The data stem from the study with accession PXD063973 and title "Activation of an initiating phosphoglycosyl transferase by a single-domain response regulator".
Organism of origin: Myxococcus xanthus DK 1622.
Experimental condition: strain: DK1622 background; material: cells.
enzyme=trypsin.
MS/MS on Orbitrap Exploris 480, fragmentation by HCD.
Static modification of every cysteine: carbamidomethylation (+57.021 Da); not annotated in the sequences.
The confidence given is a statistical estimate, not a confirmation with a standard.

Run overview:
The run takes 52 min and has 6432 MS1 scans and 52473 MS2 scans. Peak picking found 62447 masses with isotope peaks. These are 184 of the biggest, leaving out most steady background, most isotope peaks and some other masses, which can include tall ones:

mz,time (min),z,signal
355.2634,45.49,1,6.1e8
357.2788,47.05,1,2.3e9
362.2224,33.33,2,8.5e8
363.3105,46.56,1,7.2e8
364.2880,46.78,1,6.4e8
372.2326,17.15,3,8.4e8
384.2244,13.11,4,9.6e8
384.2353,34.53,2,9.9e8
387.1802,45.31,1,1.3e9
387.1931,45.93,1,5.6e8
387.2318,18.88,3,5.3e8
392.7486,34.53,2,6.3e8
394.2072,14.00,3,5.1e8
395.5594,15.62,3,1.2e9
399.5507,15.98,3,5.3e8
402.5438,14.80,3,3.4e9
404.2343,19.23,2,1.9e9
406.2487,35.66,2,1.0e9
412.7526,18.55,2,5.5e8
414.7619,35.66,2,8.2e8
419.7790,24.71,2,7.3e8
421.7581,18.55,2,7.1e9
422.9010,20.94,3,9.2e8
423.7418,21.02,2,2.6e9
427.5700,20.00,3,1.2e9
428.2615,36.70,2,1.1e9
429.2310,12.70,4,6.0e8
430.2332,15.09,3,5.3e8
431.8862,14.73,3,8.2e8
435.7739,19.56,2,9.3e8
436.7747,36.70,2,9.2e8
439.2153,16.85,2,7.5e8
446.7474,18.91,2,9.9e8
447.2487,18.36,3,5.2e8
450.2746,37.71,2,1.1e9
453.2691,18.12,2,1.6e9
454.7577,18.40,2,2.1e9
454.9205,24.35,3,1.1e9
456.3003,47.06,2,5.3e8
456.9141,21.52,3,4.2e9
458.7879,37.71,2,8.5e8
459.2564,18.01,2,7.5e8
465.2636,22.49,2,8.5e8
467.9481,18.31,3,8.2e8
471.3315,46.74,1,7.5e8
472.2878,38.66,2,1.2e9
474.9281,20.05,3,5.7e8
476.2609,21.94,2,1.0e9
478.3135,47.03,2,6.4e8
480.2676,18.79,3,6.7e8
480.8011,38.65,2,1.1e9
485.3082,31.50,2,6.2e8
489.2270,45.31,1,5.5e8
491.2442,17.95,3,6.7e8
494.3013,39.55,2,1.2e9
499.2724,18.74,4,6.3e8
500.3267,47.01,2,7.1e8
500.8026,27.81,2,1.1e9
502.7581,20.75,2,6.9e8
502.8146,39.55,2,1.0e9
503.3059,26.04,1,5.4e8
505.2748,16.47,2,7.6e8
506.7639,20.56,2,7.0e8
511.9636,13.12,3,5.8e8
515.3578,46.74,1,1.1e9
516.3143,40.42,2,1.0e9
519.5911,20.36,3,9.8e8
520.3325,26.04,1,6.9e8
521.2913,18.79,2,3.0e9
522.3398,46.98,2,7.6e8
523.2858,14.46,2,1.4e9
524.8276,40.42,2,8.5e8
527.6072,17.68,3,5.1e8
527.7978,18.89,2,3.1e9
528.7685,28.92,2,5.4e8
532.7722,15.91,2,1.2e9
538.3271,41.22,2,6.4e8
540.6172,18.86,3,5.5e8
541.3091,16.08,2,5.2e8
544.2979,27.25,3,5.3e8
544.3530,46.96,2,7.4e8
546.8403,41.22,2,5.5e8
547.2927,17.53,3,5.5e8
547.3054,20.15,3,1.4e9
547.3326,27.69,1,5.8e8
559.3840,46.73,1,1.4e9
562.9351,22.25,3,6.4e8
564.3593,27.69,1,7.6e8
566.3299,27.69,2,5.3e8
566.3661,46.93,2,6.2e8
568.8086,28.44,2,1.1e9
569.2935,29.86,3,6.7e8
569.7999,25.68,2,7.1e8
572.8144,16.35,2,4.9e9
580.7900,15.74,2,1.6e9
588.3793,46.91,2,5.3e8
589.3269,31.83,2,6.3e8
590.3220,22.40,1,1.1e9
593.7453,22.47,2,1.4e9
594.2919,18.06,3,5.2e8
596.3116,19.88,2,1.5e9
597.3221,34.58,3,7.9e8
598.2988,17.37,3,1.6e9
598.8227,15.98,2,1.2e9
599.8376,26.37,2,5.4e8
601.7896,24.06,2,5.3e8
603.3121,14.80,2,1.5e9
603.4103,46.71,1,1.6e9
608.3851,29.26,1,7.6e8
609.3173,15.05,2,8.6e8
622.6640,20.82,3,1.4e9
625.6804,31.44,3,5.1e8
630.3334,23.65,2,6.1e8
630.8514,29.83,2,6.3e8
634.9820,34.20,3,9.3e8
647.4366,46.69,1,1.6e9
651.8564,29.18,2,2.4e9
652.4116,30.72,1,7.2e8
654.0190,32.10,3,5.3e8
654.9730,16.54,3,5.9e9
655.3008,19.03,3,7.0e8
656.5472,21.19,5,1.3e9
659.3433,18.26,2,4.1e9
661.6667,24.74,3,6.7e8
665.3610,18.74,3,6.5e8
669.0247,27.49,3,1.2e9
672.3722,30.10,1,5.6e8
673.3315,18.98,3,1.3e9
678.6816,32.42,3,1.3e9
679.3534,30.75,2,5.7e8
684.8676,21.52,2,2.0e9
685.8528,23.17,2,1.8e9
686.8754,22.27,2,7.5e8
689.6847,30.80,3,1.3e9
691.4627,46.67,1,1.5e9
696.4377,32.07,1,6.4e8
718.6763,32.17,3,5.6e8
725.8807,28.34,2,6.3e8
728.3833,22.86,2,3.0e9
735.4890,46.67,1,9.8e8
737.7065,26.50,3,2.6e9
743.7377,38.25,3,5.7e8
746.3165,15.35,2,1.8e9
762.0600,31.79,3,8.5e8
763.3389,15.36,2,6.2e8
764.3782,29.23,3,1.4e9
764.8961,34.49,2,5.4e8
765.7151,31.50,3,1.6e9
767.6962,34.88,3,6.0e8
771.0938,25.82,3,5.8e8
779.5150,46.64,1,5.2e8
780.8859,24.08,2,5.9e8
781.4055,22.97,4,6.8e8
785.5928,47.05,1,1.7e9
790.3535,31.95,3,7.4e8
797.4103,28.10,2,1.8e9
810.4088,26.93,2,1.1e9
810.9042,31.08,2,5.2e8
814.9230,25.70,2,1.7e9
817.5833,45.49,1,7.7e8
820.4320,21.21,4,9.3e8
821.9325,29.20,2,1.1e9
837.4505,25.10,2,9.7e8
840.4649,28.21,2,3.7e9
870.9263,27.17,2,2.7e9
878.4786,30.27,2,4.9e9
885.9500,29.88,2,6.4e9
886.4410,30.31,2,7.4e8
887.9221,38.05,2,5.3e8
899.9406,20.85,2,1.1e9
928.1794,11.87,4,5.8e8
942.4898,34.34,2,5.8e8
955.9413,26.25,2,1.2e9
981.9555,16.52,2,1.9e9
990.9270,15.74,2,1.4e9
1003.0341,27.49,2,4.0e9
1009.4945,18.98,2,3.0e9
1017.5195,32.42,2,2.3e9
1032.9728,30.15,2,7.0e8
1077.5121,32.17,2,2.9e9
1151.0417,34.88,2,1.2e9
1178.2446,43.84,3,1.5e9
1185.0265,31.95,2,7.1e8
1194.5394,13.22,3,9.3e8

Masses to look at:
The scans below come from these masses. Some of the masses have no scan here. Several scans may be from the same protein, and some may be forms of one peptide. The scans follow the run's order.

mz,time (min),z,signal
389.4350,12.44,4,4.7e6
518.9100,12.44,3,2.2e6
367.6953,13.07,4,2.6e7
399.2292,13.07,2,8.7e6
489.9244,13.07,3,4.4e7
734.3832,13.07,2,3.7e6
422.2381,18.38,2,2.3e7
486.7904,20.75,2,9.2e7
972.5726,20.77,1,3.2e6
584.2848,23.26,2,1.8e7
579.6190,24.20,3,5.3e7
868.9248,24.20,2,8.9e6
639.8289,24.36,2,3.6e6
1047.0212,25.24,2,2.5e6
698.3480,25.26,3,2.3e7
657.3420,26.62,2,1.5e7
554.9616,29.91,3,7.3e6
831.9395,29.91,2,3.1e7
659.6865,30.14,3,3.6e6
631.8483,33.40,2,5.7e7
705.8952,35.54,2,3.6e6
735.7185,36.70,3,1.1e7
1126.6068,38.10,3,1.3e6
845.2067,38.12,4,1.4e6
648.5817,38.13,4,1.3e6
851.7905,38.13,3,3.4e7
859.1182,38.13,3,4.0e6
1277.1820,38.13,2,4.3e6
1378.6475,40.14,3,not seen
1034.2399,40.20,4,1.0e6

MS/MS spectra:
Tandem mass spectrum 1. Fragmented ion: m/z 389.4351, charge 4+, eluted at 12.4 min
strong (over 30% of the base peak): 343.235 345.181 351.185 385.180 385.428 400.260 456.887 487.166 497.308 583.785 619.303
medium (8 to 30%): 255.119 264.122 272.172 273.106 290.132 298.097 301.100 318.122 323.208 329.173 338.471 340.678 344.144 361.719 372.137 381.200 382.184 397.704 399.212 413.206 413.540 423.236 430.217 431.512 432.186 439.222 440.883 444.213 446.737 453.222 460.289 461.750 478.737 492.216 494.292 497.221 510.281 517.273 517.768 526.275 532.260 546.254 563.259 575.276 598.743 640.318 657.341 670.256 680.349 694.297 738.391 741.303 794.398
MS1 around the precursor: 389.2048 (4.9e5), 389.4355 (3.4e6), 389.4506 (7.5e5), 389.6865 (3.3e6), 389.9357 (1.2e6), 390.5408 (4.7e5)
Ions assigned: a(2) (290.132), int(HC) (298.097), y(6)^2 (329.173), y(3) (343.235), y(9)^3 (351.185), precursor-17^4 (385.180), precursor-17^4 isotope (385.428), y(7)^2 (397.704), y(4) (400.260), y(11)^3 (413.206), y(11)^3 isotope (413.540), int(ADEK) (444.213), y(12)^3 (456.887), y(8)^2 (461.750), y(5) (497.308), y(9)-18^2 (517.273), y(9)^2 (526.275), y(10)-17^2 (575.276), y(10)^2 (583.785), y(11)^2 (619.303), y(6)-17 (640.318), y(6) (657.341), y(7) (794.398)
Suggested sequence: WMADEKHCPGPVK (0.99)

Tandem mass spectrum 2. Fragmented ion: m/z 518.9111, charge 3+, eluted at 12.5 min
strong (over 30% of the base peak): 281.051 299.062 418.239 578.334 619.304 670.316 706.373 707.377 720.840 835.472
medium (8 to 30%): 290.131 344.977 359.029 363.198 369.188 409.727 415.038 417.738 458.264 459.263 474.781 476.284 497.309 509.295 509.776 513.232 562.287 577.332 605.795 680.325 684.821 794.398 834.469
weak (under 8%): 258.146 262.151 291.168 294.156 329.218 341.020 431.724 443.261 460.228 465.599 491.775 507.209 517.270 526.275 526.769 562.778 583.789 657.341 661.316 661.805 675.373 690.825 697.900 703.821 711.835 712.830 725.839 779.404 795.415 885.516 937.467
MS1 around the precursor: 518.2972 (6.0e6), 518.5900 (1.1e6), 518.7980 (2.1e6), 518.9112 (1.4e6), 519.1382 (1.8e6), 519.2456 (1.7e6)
The same neutral mass as scan 1, in a different charge state and at about the same time. The peaks in common include scan 1's y(5), y(6), y(7), y(9)^2, y(10)^2 and y(11)^2.
Ions assigned: a(2) (290.131), y(5) (497.309), precursor-17^3 (513.232), y(9)-18^2 (517.270), y(9)^2 (526.275), y(10)^2 (583.789), y(11)^2 (619.304), y(6) (657.341), y(12)^2 (684.821), y(7) (794.398)
Suggested sequence: WMADEKHCPGPVK (0.90)
Probably co-isolated: SLKETLTSR [z=2] - y(2) (262.151), b(3) (329.218), y(3) (363.198), b(4) (458.264), y(4) (476.284), y(5) (577.332), y(6) (706.373), y(7) (834.469)

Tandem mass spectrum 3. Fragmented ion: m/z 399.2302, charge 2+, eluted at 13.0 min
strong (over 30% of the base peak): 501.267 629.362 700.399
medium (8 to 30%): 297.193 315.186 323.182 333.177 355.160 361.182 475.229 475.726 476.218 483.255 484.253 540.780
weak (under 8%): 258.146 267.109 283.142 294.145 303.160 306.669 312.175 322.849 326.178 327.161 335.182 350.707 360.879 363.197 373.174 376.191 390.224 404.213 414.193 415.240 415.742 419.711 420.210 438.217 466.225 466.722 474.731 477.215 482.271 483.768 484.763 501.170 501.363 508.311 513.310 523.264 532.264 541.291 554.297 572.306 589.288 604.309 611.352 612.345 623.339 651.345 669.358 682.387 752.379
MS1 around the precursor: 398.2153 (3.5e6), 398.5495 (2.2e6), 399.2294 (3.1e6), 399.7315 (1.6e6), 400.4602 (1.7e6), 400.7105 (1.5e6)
Ions assigned: y(2)-18 (258.146), b(3) (297.193), y(6)-17^2 (306.669), y(6)^2 (315.186), b(7)^2 (326.178), y(3) (333.177), y(7)^2 (350.707), int(PAGE) (355.160), precursor-18^2 (390.224), y(4) (404.213), y(5)-18 (483.255), y(5) (501.267), y(6)-18 (611.352), y(6) (629.362), b(7) (651.345), y(7)-18 (682.387), y(7) (700.399)
Suggested sequence: PAKPAGEK (0.99)

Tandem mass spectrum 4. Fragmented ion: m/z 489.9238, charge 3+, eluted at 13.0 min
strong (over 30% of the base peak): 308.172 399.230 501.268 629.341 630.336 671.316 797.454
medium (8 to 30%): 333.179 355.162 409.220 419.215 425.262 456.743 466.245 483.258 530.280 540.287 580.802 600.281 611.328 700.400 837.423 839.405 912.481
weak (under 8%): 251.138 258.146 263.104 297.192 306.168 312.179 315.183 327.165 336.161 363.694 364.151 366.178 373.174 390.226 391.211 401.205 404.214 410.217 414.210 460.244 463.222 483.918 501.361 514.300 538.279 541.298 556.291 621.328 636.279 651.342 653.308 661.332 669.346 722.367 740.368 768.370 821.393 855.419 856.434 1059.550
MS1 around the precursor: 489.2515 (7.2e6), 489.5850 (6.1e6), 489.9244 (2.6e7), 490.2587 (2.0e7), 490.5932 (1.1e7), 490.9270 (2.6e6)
Compared with scan 3, this peptide measures about 670.30 Da heavier. The two peak together, so the shorter may have broken off the longer in the ion source. Recurring here: scan 3's y(3), y(4), y(5), y(6)^2 and y(7). Moved by the same mass, divided by the ion's charge: that scan's b(7)^2 to 661.332 (b(13)^2 here).
Ions assigned: y(5)^2 (251.138), y(2)-18 (258.146), int(FD) (263.104), int(PAK) (297.192), b(3) (308.172), y(6)^2 (315.183), y(3) (333.179), b(6)^2 (336.161), int(PAGE) (355.162), int(TFD) (364.151), y(8)-18^2 (390.226), b(4)-18 (391.211), y(8)^2 (399.230), y(4) (404.214), b(4) (409.220), y(9)^2 (456.743), int(VTFD) (463.222), y(13)^3 (466.245), y(5)-18 (483.258), precursor-18^3 (483.918), y(5) (501.268), y(10)^2 (530.280), b(5)-18 (538.279), b(5) (556.291), y(11)^2 (580.802), y(12)-18^2 (621.328), y(12)^2 (630.336), b(6)-18 (653.308), b(13)^2 (661.332), b(6) (671.316), y(7) (700.400), b(7) (768.370), y(8) (797.454), b(8)-18 (821.393), b(8) (839.405), y(9) (912.481), y(10) (1059.550)
Suggested sequence: AHVTFDPAKPAGEK (0.99)
Probably co-isolated: KGLSQDPEADLHR [z=3] - y(2) (312.179), y(3) (425.262), b(5) (514.300), y(4) (540.287), y(5) (611.328), y(6) (740.368), y(7) (837.423), b(8) (855.419)

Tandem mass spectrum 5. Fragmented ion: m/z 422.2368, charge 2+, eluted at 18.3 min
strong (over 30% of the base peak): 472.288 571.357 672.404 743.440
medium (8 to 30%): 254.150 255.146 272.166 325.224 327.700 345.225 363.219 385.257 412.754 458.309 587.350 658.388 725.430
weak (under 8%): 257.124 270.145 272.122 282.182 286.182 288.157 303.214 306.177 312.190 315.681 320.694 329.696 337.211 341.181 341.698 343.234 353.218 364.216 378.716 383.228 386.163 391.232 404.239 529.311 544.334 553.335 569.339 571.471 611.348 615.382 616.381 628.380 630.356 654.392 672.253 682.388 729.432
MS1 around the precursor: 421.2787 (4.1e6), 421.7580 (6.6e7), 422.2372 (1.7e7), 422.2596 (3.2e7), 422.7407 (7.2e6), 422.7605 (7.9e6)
Ions assigned: b(4) (257.124), y(6)-18^2 (320.694), y(6)^2 (329.696), y(3) (345.225), b(5) (386.163), y(4) (458.309), y(5)-18 (569.339), y(5) (587.350), y(6) (658.388), y(7) (729.432)
Suggested sequence: GGAAELLGR (0.90)
Probably co-isolated: VATVSLPR [z=2] - y(3) (385.257), y(4) (472.288), y(5) (571.357), y(6) (672.404), y(7) (743.440)

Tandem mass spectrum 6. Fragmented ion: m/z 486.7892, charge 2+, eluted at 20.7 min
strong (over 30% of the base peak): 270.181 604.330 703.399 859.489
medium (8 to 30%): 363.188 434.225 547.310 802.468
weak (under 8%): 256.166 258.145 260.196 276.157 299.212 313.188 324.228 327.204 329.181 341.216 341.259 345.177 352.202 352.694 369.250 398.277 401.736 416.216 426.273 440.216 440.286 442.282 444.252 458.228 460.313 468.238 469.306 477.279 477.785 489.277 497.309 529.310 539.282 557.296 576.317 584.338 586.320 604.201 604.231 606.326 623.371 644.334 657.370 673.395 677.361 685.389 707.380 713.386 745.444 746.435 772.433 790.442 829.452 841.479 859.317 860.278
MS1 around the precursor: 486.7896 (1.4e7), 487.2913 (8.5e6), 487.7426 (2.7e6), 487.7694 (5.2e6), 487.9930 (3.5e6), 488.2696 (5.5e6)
Ions assigned: int(GVV) (256.166), y(2)-18 (258.145), b(3) (270.181), y(2) (276.157), int(GVVG) (313.188), int(GLAS) (329.181), int(VGLA) (341.216), y(3)-18 (345.177), y(7)^2 (352.202), y(3) (363.188), b(4) (369.250), a(5) (398.277), y(8)^2 (401.736), y(4)-18 (416.216), b(5) (426.273), y(4) (434.225), precursor-18^2 (477.785), y(5) (547.310), y(6)-18 (586.320), y(6) (604.330), y(7)-18 (685.389), y(7) (703.399), y(8) (802.468), y(9)-18 (841.479), y(9) (859.489)
Suggested sequence: IGVVGLASEK (0.99)

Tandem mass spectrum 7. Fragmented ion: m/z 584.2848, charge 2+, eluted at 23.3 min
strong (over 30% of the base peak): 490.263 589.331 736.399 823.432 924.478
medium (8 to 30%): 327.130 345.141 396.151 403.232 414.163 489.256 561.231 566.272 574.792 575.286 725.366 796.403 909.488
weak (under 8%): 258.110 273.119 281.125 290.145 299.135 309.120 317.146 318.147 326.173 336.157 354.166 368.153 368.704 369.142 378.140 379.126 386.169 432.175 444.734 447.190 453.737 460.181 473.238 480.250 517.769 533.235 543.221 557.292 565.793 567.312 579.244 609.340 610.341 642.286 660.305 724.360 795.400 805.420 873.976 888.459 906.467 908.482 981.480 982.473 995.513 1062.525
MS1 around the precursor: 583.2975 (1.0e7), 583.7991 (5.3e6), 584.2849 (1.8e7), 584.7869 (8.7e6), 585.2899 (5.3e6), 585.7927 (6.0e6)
Ions assigned: y(2)-17 (273.119), y(2) (290.145), a(4) (317.146), int(TSF-18) (318.147), b(4)-18 (327.130), int(TSF) (336.157), b(4) (345.141), y(6)^2 (368.704), y(3) (403.232), b(5)-18 (414.163), b(5) (432.175), y(8)-18^2 (453.737), y(4)-17 (473.238), y(9)-18^2 (489.256), y(4) (490.263), y(10)-18^2 (517.769), b(6)-18 (561.231), precursor-18^2 (575.286), b(6) (579.244), y(5) (589.331), b(7)-18 (660.305), y(6) (736.399), y(7)-18 (805.420), y(7) (823.432), y(8)-18 (906.467), y(8) (924.478), y(9) (995.513)
Suggested sequence: DGATSFVSLDR (0.99)
Probably co-isolated: QEIADSFSIR [z=2] - b(2) (258.110), y(5) (609.340), y(6) (724.360), y(7) (795.400), y(8) (908.482)

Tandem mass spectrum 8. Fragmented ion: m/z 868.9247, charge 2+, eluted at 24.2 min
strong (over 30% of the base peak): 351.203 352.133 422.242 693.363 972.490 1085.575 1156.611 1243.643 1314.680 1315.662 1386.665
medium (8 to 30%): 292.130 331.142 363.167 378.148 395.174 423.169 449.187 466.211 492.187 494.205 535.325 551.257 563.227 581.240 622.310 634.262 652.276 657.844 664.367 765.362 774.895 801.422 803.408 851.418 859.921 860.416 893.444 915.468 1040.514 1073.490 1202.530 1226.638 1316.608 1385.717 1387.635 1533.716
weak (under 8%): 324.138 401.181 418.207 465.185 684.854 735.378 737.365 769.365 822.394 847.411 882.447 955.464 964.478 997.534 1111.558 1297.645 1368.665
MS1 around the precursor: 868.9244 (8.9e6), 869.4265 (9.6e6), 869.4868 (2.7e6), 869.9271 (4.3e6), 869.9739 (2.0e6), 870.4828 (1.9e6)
Ions assigned: int(GYA) (292.130), a(3) (324.138), y(3) (351.203), b(3) (352.133), int(GYAA) (363.167), a(4) (395.174), y(4) (422.242), b(4) (423.169), a(5) (466.211), b(5) (494.205), y(5) (535.325), b(6)-18 (563.227), b(6) (581.240), b(7)-18 (634.262), b(7) (652.276), y(13)^2 (657.844), y(6) (664.367), y(14)-17^2 (684.854), y(14)^2 (693.363), a(8) (737.365), b(8) (765.362), y(15)^2 (774.895), y(7) (801.422), y(16)^2 (803.408), precursor-18^2 (859.921), precursor-17^2 (860.416), y(8) (915.468), y(9)-17 (955.464), y(9) (972.490), b(11) (1073.490), y(10) (1085.575), y(11) (1156.611), b(12) (1202.530), y(12) (1243.643), y(13)-17 (1297.645), y(13) (1314.680), y(14) (1385.717), b(15) (1533.716)
Suggested sequence: MGYAASALGNHELAFGK (0.99)

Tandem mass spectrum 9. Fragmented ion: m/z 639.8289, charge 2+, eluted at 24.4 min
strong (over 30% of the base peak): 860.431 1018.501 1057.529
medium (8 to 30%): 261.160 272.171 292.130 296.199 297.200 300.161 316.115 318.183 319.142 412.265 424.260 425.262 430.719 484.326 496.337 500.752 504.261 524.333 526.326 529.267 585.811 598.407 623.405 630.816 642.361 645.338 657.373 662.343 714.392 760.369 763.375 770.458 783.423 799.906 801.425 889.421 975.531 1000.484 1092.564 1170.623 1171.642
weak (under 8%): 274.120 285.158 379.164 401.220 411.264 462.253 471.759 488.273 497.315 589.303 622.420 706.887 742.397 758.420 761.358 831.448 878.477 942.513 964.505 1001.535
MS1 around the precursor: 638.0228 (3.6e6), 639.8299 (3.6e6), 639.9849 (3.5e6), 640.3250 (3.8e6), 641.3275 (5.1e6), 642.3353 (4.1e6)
Ions assigned: b(2) (261.160), b(3) (318.183), b(4)-18 (401.220), y(8)^2 (430.719), y(4) (462.253), y(10)-18^2 (500.752), y(7) (763.375), y(8) (860.431), y(10)-18 (1000.484), y(10) (1018.501)
Suggested sequence: FLGTPTAEVMGR (0.85)

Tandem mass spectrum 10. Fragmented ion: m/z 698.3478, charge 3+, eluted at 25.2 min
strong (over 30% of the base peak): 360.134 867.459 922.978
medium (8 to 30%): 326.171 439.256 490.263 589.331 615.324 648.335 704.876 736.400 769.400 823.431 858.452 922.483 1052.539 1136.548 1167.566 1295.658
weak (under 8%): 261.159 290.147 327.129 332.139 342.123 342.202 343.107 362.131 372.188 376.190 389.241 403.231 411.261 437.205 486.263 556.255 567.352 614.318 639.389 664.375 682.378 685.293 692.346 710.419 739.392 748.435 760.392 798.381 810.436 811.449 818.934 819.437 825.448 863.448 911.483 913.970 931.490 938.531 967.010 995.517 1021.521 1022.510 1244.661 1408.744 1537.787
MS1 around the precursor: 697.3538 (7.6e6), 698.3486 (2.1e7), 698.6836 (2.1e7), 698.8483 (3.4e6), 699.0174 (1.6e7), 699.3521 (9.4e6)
Relative to scan 7, the neutral mass is about 925.47 Da heavier. The peaks in common include that scan's y(2), y(3), y(4), y(5), y(6), y(7) and y(9).
Ions assigned: y(2) (290.147), int(PVE) (326.171), a(3) (332.139), b(3)-18 (342.123), int(VEL) (342.202), b(3)-17 (343.107), b(3) (360.134), int(KDGA) (372.188), y(3) (403.231), int(PVEL) (439.256), y(4) (490.263), b(5) (556.255), int(PVELK) (567.352), y(5) (589.331), y(12)^2 (648.335), int(PVELKD) (682.378), b(6) (685.293), precursor-18^3 (692.346), y(13)^2 (704.876), y(6) (736.400), y(14)-18^2 (760.392), y(14)^2 (769.400), b(7) (798.381), y(15)^2 (818.934), y(15)^2 isotope (819.437), y(7) (823.431), y(16)-18^2 (858.452), y(16)^2 (867.459), y(17)-18^2 (922.483), y(17)-17^2 (922.978), y(17)^2 (931.490), y(18)^2 (967.010), y(9) (995.517), y(10) (1052.539), y(11) (1167.566), y(12) (1295.658), y(13) (1408.744), y(14) (1537.787)
Suggested sequence: CAQPVELKDGATSFVSLDR (0.99)
Probably co-isolated: FIDGTDPYVLEK [z=2] - b(2) (261.159), b(3) (376.190), y(3) (389.241), y(7) (863.448), y(9) (1021.521), y(10) (1136.548)

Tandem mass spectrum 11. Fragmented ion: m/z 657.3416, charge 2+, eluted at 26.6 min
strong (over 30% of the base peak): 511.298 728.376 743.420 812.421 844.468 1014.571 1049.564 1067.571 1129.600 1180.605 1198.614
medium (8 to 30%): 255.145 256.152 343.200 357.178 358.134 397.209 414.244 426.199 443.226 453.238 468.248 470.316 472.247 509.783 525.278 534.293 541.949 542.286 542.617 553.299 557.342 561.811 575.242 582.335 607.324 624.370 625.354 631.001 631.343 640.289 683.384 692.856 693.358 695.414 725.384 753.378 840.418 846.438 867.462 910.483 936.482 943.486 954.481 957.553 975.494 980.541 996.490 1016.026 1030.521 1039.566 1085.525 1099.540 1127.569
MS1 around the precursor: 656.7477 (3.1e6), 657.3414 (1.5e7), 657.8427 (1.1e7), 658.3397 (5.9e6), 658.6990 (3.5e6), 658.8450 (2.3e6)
Ions assigned: b(3) (343.200), int(LAGD) (357.178), int(DPAL) (397.209), b(11)-18^2 (525.278), b(11)^2 (534.293), b(6) (624.370), b(7) (695.414), b(9) (867.462), b(10) (980.541), b(11)-18 (1049.564), b(11) (1067.571), b(12)-18 (1180.605), b(12) (1198.614)
Suggested sequence: VKDPALAGDLSMP (0.99)

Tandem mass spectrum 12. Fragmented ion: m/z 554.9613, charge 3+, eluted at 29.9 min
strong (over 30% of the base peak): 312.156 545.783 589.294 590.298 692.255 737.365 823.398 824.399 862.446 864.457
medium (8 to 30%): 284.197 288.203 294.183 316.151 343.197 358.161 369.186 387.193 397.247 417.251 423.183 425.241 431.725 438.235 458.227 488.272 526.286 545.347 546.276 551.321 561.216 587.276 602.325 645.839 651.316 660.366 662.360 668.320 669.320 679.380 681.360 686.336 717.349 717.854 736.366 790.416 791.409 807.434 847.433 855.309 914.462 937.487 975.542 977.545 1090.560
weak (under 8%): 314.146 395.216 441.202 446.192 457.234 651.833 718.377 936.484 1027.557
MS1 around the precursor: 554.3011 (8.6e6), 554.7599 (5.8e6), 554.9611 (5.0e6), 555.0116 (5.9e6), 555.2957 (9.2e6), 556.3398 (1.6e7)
Ions assigned: int(GQQ) (314.146), b(3) (343.197), int(LDE) (358.161), y(7)-18^2 (395.216), y(4) (438.235), b(4)-17 (441.202), int(LDEV) (457.234), b(4) (458.227), y(5) (551.321), b(5) (587.276), y(12)-18^2 (651.833), y(6)-17 (662.360), b(6)-18 (668.320), b(6)-17 (669.320), y(6) (679.380), b(6) (686.336), y(7)-17 (790.416), y(7) (807.434), y(8)-17 (847.433), y(8) (864.457), y(9) (977.545)
Suggested sequence: TQLDEVLGQQIGFSK (0.99)
Probably co-isolated: DKSDDMYASIDLAMDKIER [z=4] - b(4) (446.192), b(5) (561.216), y(5) (660.366), b(6) (692.255), y(6) (791.409), y(7) (862.446), y(9) (1090.560)

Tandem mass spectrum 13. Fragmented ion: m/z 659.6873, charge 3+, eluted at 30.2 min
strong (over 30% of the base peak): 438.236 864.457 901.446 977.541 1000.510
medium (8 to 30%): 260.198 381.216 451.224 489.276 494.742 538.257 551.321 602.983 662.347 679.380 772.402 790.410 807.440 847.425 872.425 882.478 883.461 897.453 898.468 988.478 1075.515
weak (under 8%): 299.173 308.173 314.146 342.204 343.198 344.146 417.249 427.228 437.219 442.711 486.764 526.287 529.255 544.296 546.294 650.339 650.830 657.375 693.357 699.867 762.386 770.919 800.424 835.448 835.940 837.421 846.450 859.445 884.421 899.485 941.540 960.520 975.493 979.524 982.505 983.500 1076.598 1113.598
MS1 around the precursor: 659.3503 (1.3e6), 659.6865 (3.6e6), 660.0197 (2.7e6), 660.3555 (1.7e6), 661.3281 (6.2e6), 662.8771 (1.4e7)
Compared with scan 12, this peptide measures about 314.18 Da heavier. Recurring here: that scan's y(4), y(5), y(6), y(7), y(8) and y(9). Shifted by that mass: that scan's b(3) to 657.375 (b(5) here), b(4) to 772.402 (b(6) here), b(5) to 901.446 (b(7) here), b(6) to 1000.510 (b(8) here).
Ions assigned: int(LGQ) (299.173), int(GQQ) (314.146), int(EVL) (342.204), int(TQL) (343.198), int(DEV) (344.146), y(3) (381.216), y(4) (438.236), b(7)-17^2 (442.711), b(7)^2 (451.224), y(9)^2 (489.276), y(5) (551.321), b(5) (657.375), y(6)-17 (662.347), y(6) (679.380), b(6) (772.402), y(7)-17 (790.410), y(7) (807.440), y(8)-18 (846.450), y(8) (864.457), b(7)-17 (884.421), b(7) (901.446), y(9)-17 (960.520), y(9) (977.541), b(8)-18 (982.505), b(8)-18 isotope (983.500), b(8) (1000.510), b(9) (1113.598)
Suggested sequence: WKTQLDEVLGQQIGFSK (0.99)
Probably co-isolated: MLSPEDMVELR [z=2] - y(3) (417.249), y(6) (762.386), y(8) (988.478), y(9) (1075.515)

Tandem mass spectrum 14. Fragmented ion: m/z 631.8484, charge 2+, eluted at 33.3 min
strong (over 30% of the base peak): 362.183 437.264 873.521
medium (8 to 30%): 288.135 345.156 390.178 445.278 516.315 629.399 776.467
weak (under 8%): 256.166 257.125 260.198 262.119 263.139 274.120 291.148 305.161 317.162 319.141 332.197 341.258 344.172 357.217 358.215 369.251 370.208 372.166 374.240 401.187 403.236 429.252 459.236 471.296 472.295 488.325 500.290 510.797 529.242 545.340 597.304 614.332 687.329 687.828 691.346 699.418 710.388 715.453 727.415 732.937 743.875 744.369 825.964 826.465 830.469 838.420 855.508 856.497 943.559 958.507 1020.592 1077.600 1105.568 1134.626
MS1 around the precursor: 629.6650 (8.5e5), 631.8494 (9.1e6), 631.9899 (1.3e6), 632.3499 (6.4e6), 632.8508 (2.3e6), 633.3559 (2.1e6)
Ions assigned: int(LAA) (256.166), int(AAN) (257.125), y(2) (260.198), int(GGF) (262.119), int(FLA) (332.197), y(3)-17 (357.217), int(PFL) (358.215), a(5) (362.183), int(LAAN) (370.208), b(5)-18 (372.166), y(3) (374.240), b(5) (390.178), int(FLAA) (403.236), int(PFLA) (429.252), y(8)^2 (437.264), y(4) (445.278), int(PFLAA) (500.290), y(9)^2 (510.797), y(5) (516.315), int(PFLAAN) (614.332), y(6) (629.399), y(7) (776.467), y(8)-17 (856.497), y(8) (873.521), y(9) (1020.592), y(11) (1134.626)
Suggested sequence: GAGGFPFLAANLK (0.99)

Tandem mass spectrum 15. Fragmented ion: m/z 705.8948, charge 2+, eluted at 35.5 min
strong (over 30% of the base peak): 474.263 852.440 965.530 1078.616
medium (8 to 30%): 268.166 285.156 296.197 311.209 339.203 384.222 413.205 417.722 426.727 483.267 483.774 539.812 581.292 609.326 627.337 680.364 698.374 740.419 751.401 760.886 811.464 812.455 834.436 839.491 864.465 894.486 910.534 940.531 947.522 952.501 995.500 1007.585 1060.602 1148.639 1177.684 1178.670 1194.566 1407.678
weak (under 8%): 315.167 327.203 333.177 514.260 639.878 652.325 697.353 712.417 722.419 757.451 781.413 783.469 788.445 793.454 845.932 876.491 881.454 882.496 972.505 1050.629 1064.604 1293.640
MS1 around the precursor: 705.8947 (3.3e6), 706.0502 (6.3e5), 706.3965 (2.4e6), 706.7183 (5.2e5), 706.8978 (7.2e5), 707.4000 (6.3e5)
Ions assigned: b(3) (268.166), a(4) (311.209), y(4)-18 (315.167), y(4) (333.177), b(4) (339.203), int(PSEV) (413.205), int(PVAPSE) (581.292), int(PSEVTL) (627.337), b(7) (652.325), b(8) (751.401), b(9)-18 (834.436), b(9) (852.440), b(10)-18 (947.522), b(10) (965.530), b(11)-18 (1060.602), b(11) (1078.616), b(12) (1177.684)
Suggested sequence: APVAPSEVTLLVTGG (0.98)

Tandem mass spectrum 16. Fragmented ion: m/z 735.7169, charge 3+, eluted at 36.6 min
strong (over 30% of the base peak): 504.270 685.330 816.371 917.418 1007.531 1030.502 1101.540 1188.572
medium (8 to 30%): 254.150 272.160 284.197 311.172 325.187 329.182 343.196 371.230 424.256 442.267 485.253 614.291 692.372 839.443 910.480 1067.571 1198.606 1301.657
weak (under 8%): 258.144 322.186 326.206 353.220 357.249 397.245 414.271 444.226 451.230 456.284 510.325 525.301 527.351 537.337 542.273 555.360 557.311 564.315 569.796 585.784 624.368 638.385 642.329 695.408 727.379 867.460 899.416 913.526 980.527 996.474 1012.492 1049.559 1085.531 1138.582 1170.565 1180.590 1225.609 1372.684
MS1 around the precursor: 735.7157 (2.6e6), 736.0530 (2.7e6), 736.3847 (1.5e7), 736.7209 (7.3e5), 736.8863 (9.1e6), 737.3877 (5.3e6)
Against scan 11, this peptide measures about 891.46 Da heavier. Shared peaks include scan 11's b(3), b(6), b(7), b(9), b(10), b(11) and b(12).
Ions assigned: b(3)-18 (325.187), b(3) (343.196), int(PALA) (353.220), int(PAFQ) (444.226), y(3) (451.230), y(8)^2 (504.270), int(PAFQI) (557.311), y(4) (564.315), y(9)^2 (569.796), b(6) (624.368), y(5) (692.372), b(7) (695.408), y(6) (839.443), b(9) (867.460), y(7) (910.480), b(10) (980.527), y(8) (1007.531), b(11)-18 (1049.559), b(11) (1067.571), y(9) (1138.582), b(12)-18 (1180.590), b(12) (1198.606), y(10) (1225.609)
Suggested sequence: VKDPALAGDLSMPAFQIFER (0.99)

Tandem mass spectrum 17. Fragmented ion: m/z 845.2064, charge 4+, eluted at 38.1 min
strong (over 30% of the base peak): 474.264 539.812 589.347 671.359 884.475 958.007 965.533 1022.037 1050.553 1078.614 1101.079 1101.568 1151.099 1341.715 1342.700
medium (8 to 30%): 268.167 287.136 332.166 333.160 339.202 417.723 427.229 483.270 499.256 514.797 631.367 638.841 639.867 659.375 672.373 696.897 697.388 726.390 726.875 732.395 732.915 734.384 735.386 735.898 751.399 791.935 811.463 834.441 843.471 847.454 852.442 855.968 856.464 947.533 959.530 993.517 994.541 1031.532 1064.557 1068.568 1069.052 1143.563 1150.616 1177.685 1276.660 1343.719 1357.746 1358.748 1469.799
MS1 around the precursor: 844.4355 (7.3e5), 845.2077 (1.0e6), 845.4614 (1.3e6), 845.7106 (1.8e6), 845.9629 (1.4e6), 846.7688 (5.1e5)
Compared with scan 15, the neutral mass is about 1967.02 Da heavier. Shared peaks include scan 15's b(3), b(4), b(8), b(9), b(10), b(11) and b(12).
Ions assigned: b(3) (268.167), int(TGGA) (287.136), b(4) (339.202), int(GQLQ) (427.229), int(PSEGK) (499.256), y(11)^2 (514.797), y(14)^2 (671.359), y(15)-18^2 (726.390), y(15)-17^2 (726.875), y(23)^3 (734.384), y(15)^2 (735.386), b(8) (751.399), y(16)^2 (791.935), b(9)-18 (834.441), y(9) (843.471), y(17)-17^2 (847.454), b(9) (852.442), y(17)^2 (855.968), y(17)^2 isotope (856.464), y(18)^2 (884.475), b(10)-18 (947.533), y(19)^2 (958.007), b(10) (965.533), y(20)^2 (993.517), y(21)^2 (1022.037), y(22)^2 (1050.553), b(11) (1078.614), y(23)^2 (1101.079), y(24)^2 (1150.616), b(12) (1177.685), y(14) (1341.715)
Suggested sequence: APVAPSEVTLLVTGGAFGQLQPSEGKGGAAELLGR (0.90) or PAVAPSEVTLLVTGGAFGQLQPSEGKGGAAELLGR (0.10)
The peaks leave doubt about the order of one residue pair.

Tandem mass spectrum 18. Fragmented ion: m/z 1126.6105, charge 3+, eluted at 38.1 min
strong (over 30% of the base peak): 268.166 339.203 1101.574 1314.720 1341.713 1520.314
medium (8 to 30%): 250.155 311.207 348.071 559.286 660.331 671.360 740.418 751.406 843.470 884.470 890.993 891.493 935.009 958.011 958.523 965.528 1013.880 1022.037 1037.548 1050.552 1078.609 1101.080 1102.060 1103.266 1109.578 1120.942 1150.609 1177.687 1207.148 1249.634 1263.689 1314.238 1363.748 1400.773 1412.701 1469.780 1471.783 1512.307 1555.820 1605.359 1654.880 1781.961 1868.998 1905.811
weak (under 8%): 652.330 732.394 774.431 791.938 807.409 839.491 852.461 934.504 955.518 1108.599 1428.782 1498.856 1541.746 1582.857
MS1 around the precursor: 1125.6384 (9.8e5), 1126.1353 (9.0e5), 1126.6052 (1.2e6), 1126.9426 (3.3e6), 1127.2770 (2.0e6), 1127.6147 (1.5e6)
Same neutral mass as scan 17, at another charge and at about the same time. Recurring here: scan 17's y(14)^2, y(16)^2, y(18)^2, y(19)^2, y(21)^2, y(22)^2, y(23)^2 and y(24)^2.
Ions assigned: b(3)-18 (250.155), b(3) (268.166), a(4) (311.207), b(4) (339.203), b(7) (652.330), y(14)^2 (671.360), b(8) (751.406), y(16)^2 (791.938), y(9) (843.470), y(18)^2 (884.470), y(19)^2 (958.011), b(10) (965.528), y(21)^2 (1022.037), y(22)^2 (1050.552), b(11) (1078.609), y(23)^2 (1101.080), y(23)^2 isotope (1101.574), precursor-17^3 (1120.942), y(24)^2 (1150.609), b(12) (1177.687), y(25)^2 (1207.148), y(26)^2 (1263.689), y(14) (1341.713), y(28)^2 (1363.748), y(15) (1469.780), y(30)^2 (1471.783), y(31)^2 (1520.314), y(32)^2 (1555.820), y(16) (1582.857), y(33)^2 (1605.359)
Suggested sequence: APVAPSEVTLLVTGGAFGQLQPSEGKGGAAELLGR (0.99)

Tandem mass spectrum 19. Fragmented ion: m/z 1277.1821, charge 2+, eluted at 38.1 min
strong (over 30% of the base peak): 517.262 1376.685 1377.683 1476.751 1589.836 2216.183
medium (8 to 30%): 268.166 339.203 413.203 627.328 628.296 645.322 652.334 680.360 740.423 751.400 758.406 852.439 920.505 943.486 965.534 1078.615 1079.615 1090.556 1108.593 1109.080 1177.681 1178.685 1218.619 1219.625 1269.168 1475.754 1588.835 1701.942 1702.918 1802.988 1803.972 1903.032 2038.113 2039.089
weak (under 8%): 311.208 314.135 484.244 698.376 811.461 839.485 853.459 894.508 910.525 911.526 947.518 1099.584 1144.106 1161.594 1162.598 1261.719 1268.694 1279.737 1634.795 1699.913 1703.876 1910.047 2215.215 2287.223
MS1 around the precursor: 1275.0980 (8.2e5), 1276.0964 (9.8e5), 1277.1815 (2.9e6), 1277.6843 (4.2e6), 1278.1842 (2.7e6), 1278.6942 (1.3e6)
Relative to scan 17, this peptide measures about 824.45 Da lighter. The peaks in common include scan 17's b(3), b(4), b(8), b(10), b(11) and b(12). Shifted by that mass: that scan's y(14) to 517.262 (y(5) here).
Ions assigned: b(3) (268.166), a(4) (311.208), int(PSE) (314.135), b(4) (339.203), int(PSEV) (413.203), y(5) (517.262), y(6)-17 (628.296), y(6) (645.322), b(7) (652.334), b(8) (751.400), y(7) (758.406), y(9) (943.486), b(10)-18 (947.518), b(10) (965.534), b(11) (1078.615), b(11) isotope (1079.615), y(10) (1090.556), y(22)-17^2 (1099.584), y(11) (1161.594), y(11) isotope (1162.598), b(12) (1177.681), y(12) (1218.619), y(12) isotope (1219.625), y(14) (1376.685), y(14) isotope (1377.683), y(15) (1475.754), y(15) isotope (1476.751), y(16) (1588.835), y(16) isotope (1589.836)
Suggested sequence: APVAPSEVTLLVTGGAFGQLQPSEGK (0.99)

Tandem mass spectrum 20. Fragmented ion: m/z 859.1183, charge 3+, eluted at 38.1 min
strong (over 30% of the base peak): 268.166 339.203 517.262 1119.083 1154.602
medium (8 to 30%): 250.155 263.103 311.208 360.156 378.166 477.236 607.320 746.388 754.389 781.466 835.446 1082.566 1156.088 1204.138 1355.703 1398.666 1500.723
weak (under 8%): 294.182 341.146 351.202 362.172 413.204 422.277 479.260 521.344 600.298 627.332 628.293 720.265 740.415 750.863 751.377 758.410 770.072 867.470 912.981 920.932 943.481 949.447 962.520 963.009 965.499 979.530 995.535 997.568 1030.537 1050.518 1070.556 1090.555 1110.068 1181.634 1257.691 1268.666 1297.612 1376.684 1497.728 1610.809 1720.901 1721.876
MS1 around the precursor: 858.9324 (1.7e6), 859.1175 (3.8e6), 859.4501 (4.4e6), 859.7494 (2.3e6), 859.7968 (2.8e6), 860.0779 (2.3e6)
Ions assigned: none made
Suggested sequence: unassigned

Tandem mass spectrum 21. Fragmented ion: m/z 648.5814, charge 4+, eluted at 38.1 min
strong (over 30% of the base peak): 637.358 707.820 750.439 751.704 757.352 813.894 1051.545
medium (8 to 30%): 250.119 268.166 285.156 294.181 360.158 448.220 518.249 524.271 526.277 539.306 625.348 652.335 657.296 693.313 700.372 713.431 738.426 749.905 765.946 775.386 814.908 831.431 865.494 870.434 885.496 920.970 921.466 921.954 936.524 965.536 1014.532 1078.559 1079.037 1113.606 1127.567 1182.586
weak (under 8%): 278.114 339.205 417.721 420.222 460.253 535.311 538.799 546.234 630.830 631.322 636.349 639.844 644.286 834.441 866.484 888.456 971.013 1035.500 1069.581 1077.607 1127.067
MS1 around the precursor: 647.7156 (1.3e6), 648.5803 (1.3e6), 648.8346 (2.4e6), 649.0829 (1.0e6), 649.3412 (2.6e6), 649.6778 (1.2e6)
Ions assigned: b(3) (268.166), b(4) (339.205), b(7) (652.335), y(13)^2 (657.296), y(14)^2 (707.820), y(15)^2 (757.352), y(16)^2 (813.894), b(9)-18 (834.441), y(17)^2 (870.434), y(18)^2 (920.970), y(18)^2 isotope (921.466), b(10) (965.536), y(22)^2 (1127.067), y(22)^2 isotope (1127.567)
Suggested sequence: APVAPSEVTLLVTGGAFGQLQPSEGK with a calcium ion in place of two protons (+37.947 Da); the site is not settled (0.40)

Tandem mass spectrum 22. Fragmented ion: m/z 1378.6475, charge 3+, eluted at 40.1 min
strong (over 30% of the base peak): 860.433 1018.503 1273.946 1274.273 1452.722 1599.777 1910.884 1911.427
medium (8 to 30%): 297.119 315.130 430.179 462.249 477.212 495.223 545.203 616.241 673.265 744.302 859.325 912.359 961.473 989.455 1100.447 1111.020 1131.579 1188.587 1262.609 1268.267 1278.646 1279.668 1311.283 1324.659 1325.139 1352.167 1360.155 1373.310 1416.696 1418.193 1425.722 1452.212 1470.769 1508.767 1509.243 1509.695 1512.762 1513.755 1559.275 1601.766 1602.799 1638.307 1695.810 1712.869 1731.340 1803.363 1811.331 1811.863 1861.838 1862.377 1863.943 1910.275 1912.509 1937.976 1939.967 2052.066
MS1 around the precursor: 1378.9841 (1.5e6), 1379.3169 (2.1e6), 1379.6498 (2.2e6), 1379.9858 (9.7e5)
Relative to scan 9, the neutral mass is about 2855.28 Da heavier. The peaks in common include scan 9's y(4), y(8) and y(10).
Ions assigned: b(3)-18 (297.119), b(3) (315.130), int(PTCA) (430.179), y(4) (462.249), b(5)-18 (495.223), int(PTCAD) (545.203), int(PTCADA) (616.241), b(6) (673.265), b(7) (744.302), b(8) (859.325), y(8) (860.433), b(9)-18 (912.359), y(9) (961.473), y(10) (1018.503), b(11)-18 (1100.447), y(21)-17^2 (1111.020), y(11) (1131.579), y(37)^3 (1273.946), y(37)^3 isotope (1274.273), y(12) (1278.646), y(26)^2 (1360.155), y(27)^2 (1416.696), y(13) (1425.722), y(28)^2 (1452.212), y(28)^2 isotope (1452.722), y(29)^2 (1508.767), y(14) (1512.762), y(14) isotope (1513.755), y(30)^2 (1559.275), y(15) (1599.777), y(31)^2 (1602.799), y(32)^2 (1638.307), y(33)^2 (1695.810), y(16) (1712.869), y(34)^2 (1731.340), y(35)^2 (1811.331), y(18)-17 (1863.943), y(19) (1937.976)
Suggested sequence: EGQPTCADASTLALATGDHWNGPAISSFFLGTPTAEVMGR (0.99)

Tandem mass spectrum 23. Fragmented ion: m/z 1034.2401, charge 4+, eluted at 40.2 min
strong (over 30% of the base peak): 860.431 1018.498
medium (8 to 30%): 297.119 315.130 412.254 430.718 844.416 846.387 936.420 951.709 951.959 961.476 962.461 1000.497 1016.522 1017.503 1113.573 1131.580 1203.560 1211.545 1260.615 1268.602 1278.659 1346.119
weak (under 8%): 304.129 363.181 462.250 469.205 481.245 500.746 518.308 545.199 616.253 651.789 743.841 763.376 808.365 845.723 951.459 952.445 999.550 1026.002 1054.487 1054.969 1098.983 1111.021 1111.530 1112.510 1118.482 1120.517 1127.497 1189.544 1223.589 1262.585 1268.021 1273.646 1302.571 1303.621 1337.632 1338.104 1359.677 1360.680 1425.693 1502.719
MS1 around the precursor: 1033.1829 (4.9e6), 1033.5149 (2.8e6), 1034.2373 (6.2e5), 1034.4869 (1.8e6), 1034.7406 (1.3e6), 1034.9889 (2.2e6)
The same neutral mass as scan 22, at another charge and at about the same time. The peaks in common include scan 22's b(3), y(4), y(8), y(9), y(10), y(11) and y(12).
Ions assigned: b(3)-18 (297.119), b(3) (315.130), y(3) (363.181), y(8)^2 (430.718), y(4) (462.250), int(SSFF) (469.205), y(9)^2 (481.245), y(10)-18^2 (500.746), int(PTCAD) (545.199), y(7) (763.376), y(8) (860.431), y(9) (961.476), y(10)-18 (1000.497), y(20)-18^2 (1017.503), y(10) (1018.498), b(21)^2 (1098.983), y(11)-18 (1113.573), b(22)-18^2 (1118.482), b(22)^2 (1127.497), y(11) (1131.580), b(24)^2 (1211.545), y(12) (1278.659), b(13) (1302.571), b(27)-18^2 (1346.119)
Suggested sequence: EGQPTCADASTLALATGDHWNGPAISSFFLGTPTAEVMGR (0.90)

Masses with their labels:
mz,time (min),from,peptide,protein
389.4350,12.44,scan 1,WMADEKHCPGPVK,5'-nucleotidase family protein (Q1D9I3)
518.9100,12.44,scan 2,WMADEKHCPGPVK,5'-nucleotidase family protein (Q1D9I3)
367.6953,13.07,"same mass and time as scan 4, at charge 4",AHVTFDPAKPAGEK,5'-nucleotidase family protein (Q1D9I3)
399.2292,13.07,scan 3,PAKPAGEK,5'-nucleotidase family protein (Q1D9I3)
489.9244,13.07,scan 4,AHVTFDPAKPAGEK,5'-nucleotidase family protein (Q1D9I3)
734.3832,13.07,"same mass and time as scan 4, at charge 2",AHVTFDPAKPAGEK,5'-nucleotidase family protein (Q1D9I3)
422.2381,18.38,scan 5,GGAAELLGR,5'-nucleotidase family protein (Q1D9I3)
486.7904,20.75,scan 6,IGVVGLASEK,5'-nucleotidase family protein (Q1D9I3)
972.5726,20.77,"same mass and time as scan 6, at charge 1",IGVVGLASEK,5'-nucleotidase family protein (Q1D9I3)
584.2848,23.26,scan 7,DGATSFVSLDR,5'-nucleotidase family protein (Q1D9I3)
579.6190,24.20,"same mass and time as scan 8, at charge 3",MGYAASALGNHELAFGK,5'-nucleotidase family protein (Q1D9I3)
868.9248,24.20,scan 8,MGYAASALGNHELAFGK,5'-nucleotidase family protein (Q1D9I3)
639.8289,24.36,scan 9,FLGTPTAEVMGR,5'-nucleotidase family protein (Q1D9I3)
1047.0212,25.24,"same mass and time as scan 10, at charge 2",CAQPVELKDGATSFVSLDR,5'-nucleotidase family protein (Q1D9I3)
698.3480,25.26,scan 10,CAQPVELKDGATSFVSLDR,5'-nucleotidase family protein (Q1D9I3)
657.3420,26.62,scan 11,VKDPALAGDLSMP,5'-nucleotidase family protein (Q1D9I3)
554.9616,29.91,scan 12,TQLDEVLGQQIGFSK,5'-nucleotidase family protein (Q1D9I3)
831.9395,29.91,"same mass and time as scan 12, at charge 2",TQLDEVLGQQIGFSK,5'-nucleotidase family protein (Q1D9I3)
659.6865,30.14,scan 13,WKTQLDEVLGQQIGFSK,5'-nucleotidase family protein (Q1D9I3)
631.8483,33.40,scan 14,GAGGFPFLAANLK,5'-nucleotidase family protein (Q1D9I3)
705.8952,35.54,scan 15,APVAPSEVTLLVTGG,5'-nucleotidase family protein (Q1D9I3)
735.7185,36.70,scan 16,VKDPALAGDLSMPAFQIFER,5'-nucleotidase family protein (Q1D9I3)
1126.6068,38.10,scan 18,APVAPSEVTLLVTGGAFGQLQPSEGKGGAAELLGR,5'-nucleotidase family protein (Q1D9I3)
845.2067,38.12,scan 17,APVAPSEVTLLVTGGAFGQLQPSEGKGGAAELLGR,5'-nucleotidase family protein (Q1D9I3)
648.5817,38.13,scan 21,"APVAPSEVTLLVTGGAFGQLQPSEGK plus a calcium ion in place of two protons (+37.947 Da), site not determined (only a guess)","5'-nucleotidase family protein (Q1D9I3), if the peptide is right"
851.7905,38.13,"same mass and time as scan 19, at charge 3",APVAPSEVTLLVTGGAFGQLQPSEGK,5'-nucleotidase family protein (Q1D9I3)
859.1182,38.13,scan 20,unlabelled,-
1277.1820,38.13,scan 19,APVAPSEVTLLVTGGAFGQLQPSEGK,5'-nucleotidase family protein (Q1D9I3)
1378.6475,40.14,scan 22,EGQPTCADASTLALATGDHWNGPAISSFFLGTPTAEVMGR,5'-nucleotidase family protein (Q1D9I3)
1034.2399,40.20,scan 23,EGQPTCADASTLALATGDHWNGPAISSFFLGTPTAEVMGR,5'-nucleotidase family protein (Q1D9I3)

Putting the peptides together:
- Scans 1, 2, 3, 4, 5, 6, 7, 8, 9, 10, 11, 12, 13, 14, 15, 16, 17, 18, 19, 22 and 23: 18 peptides of 5'-nucleotidase family protein (MXAN_2470, Q1D9I3). These scans cover residues 46-150, 158-190, 195-204, 272-290, 298-311 and 338-354 of its 513 residues. Scan 21 may belong here too.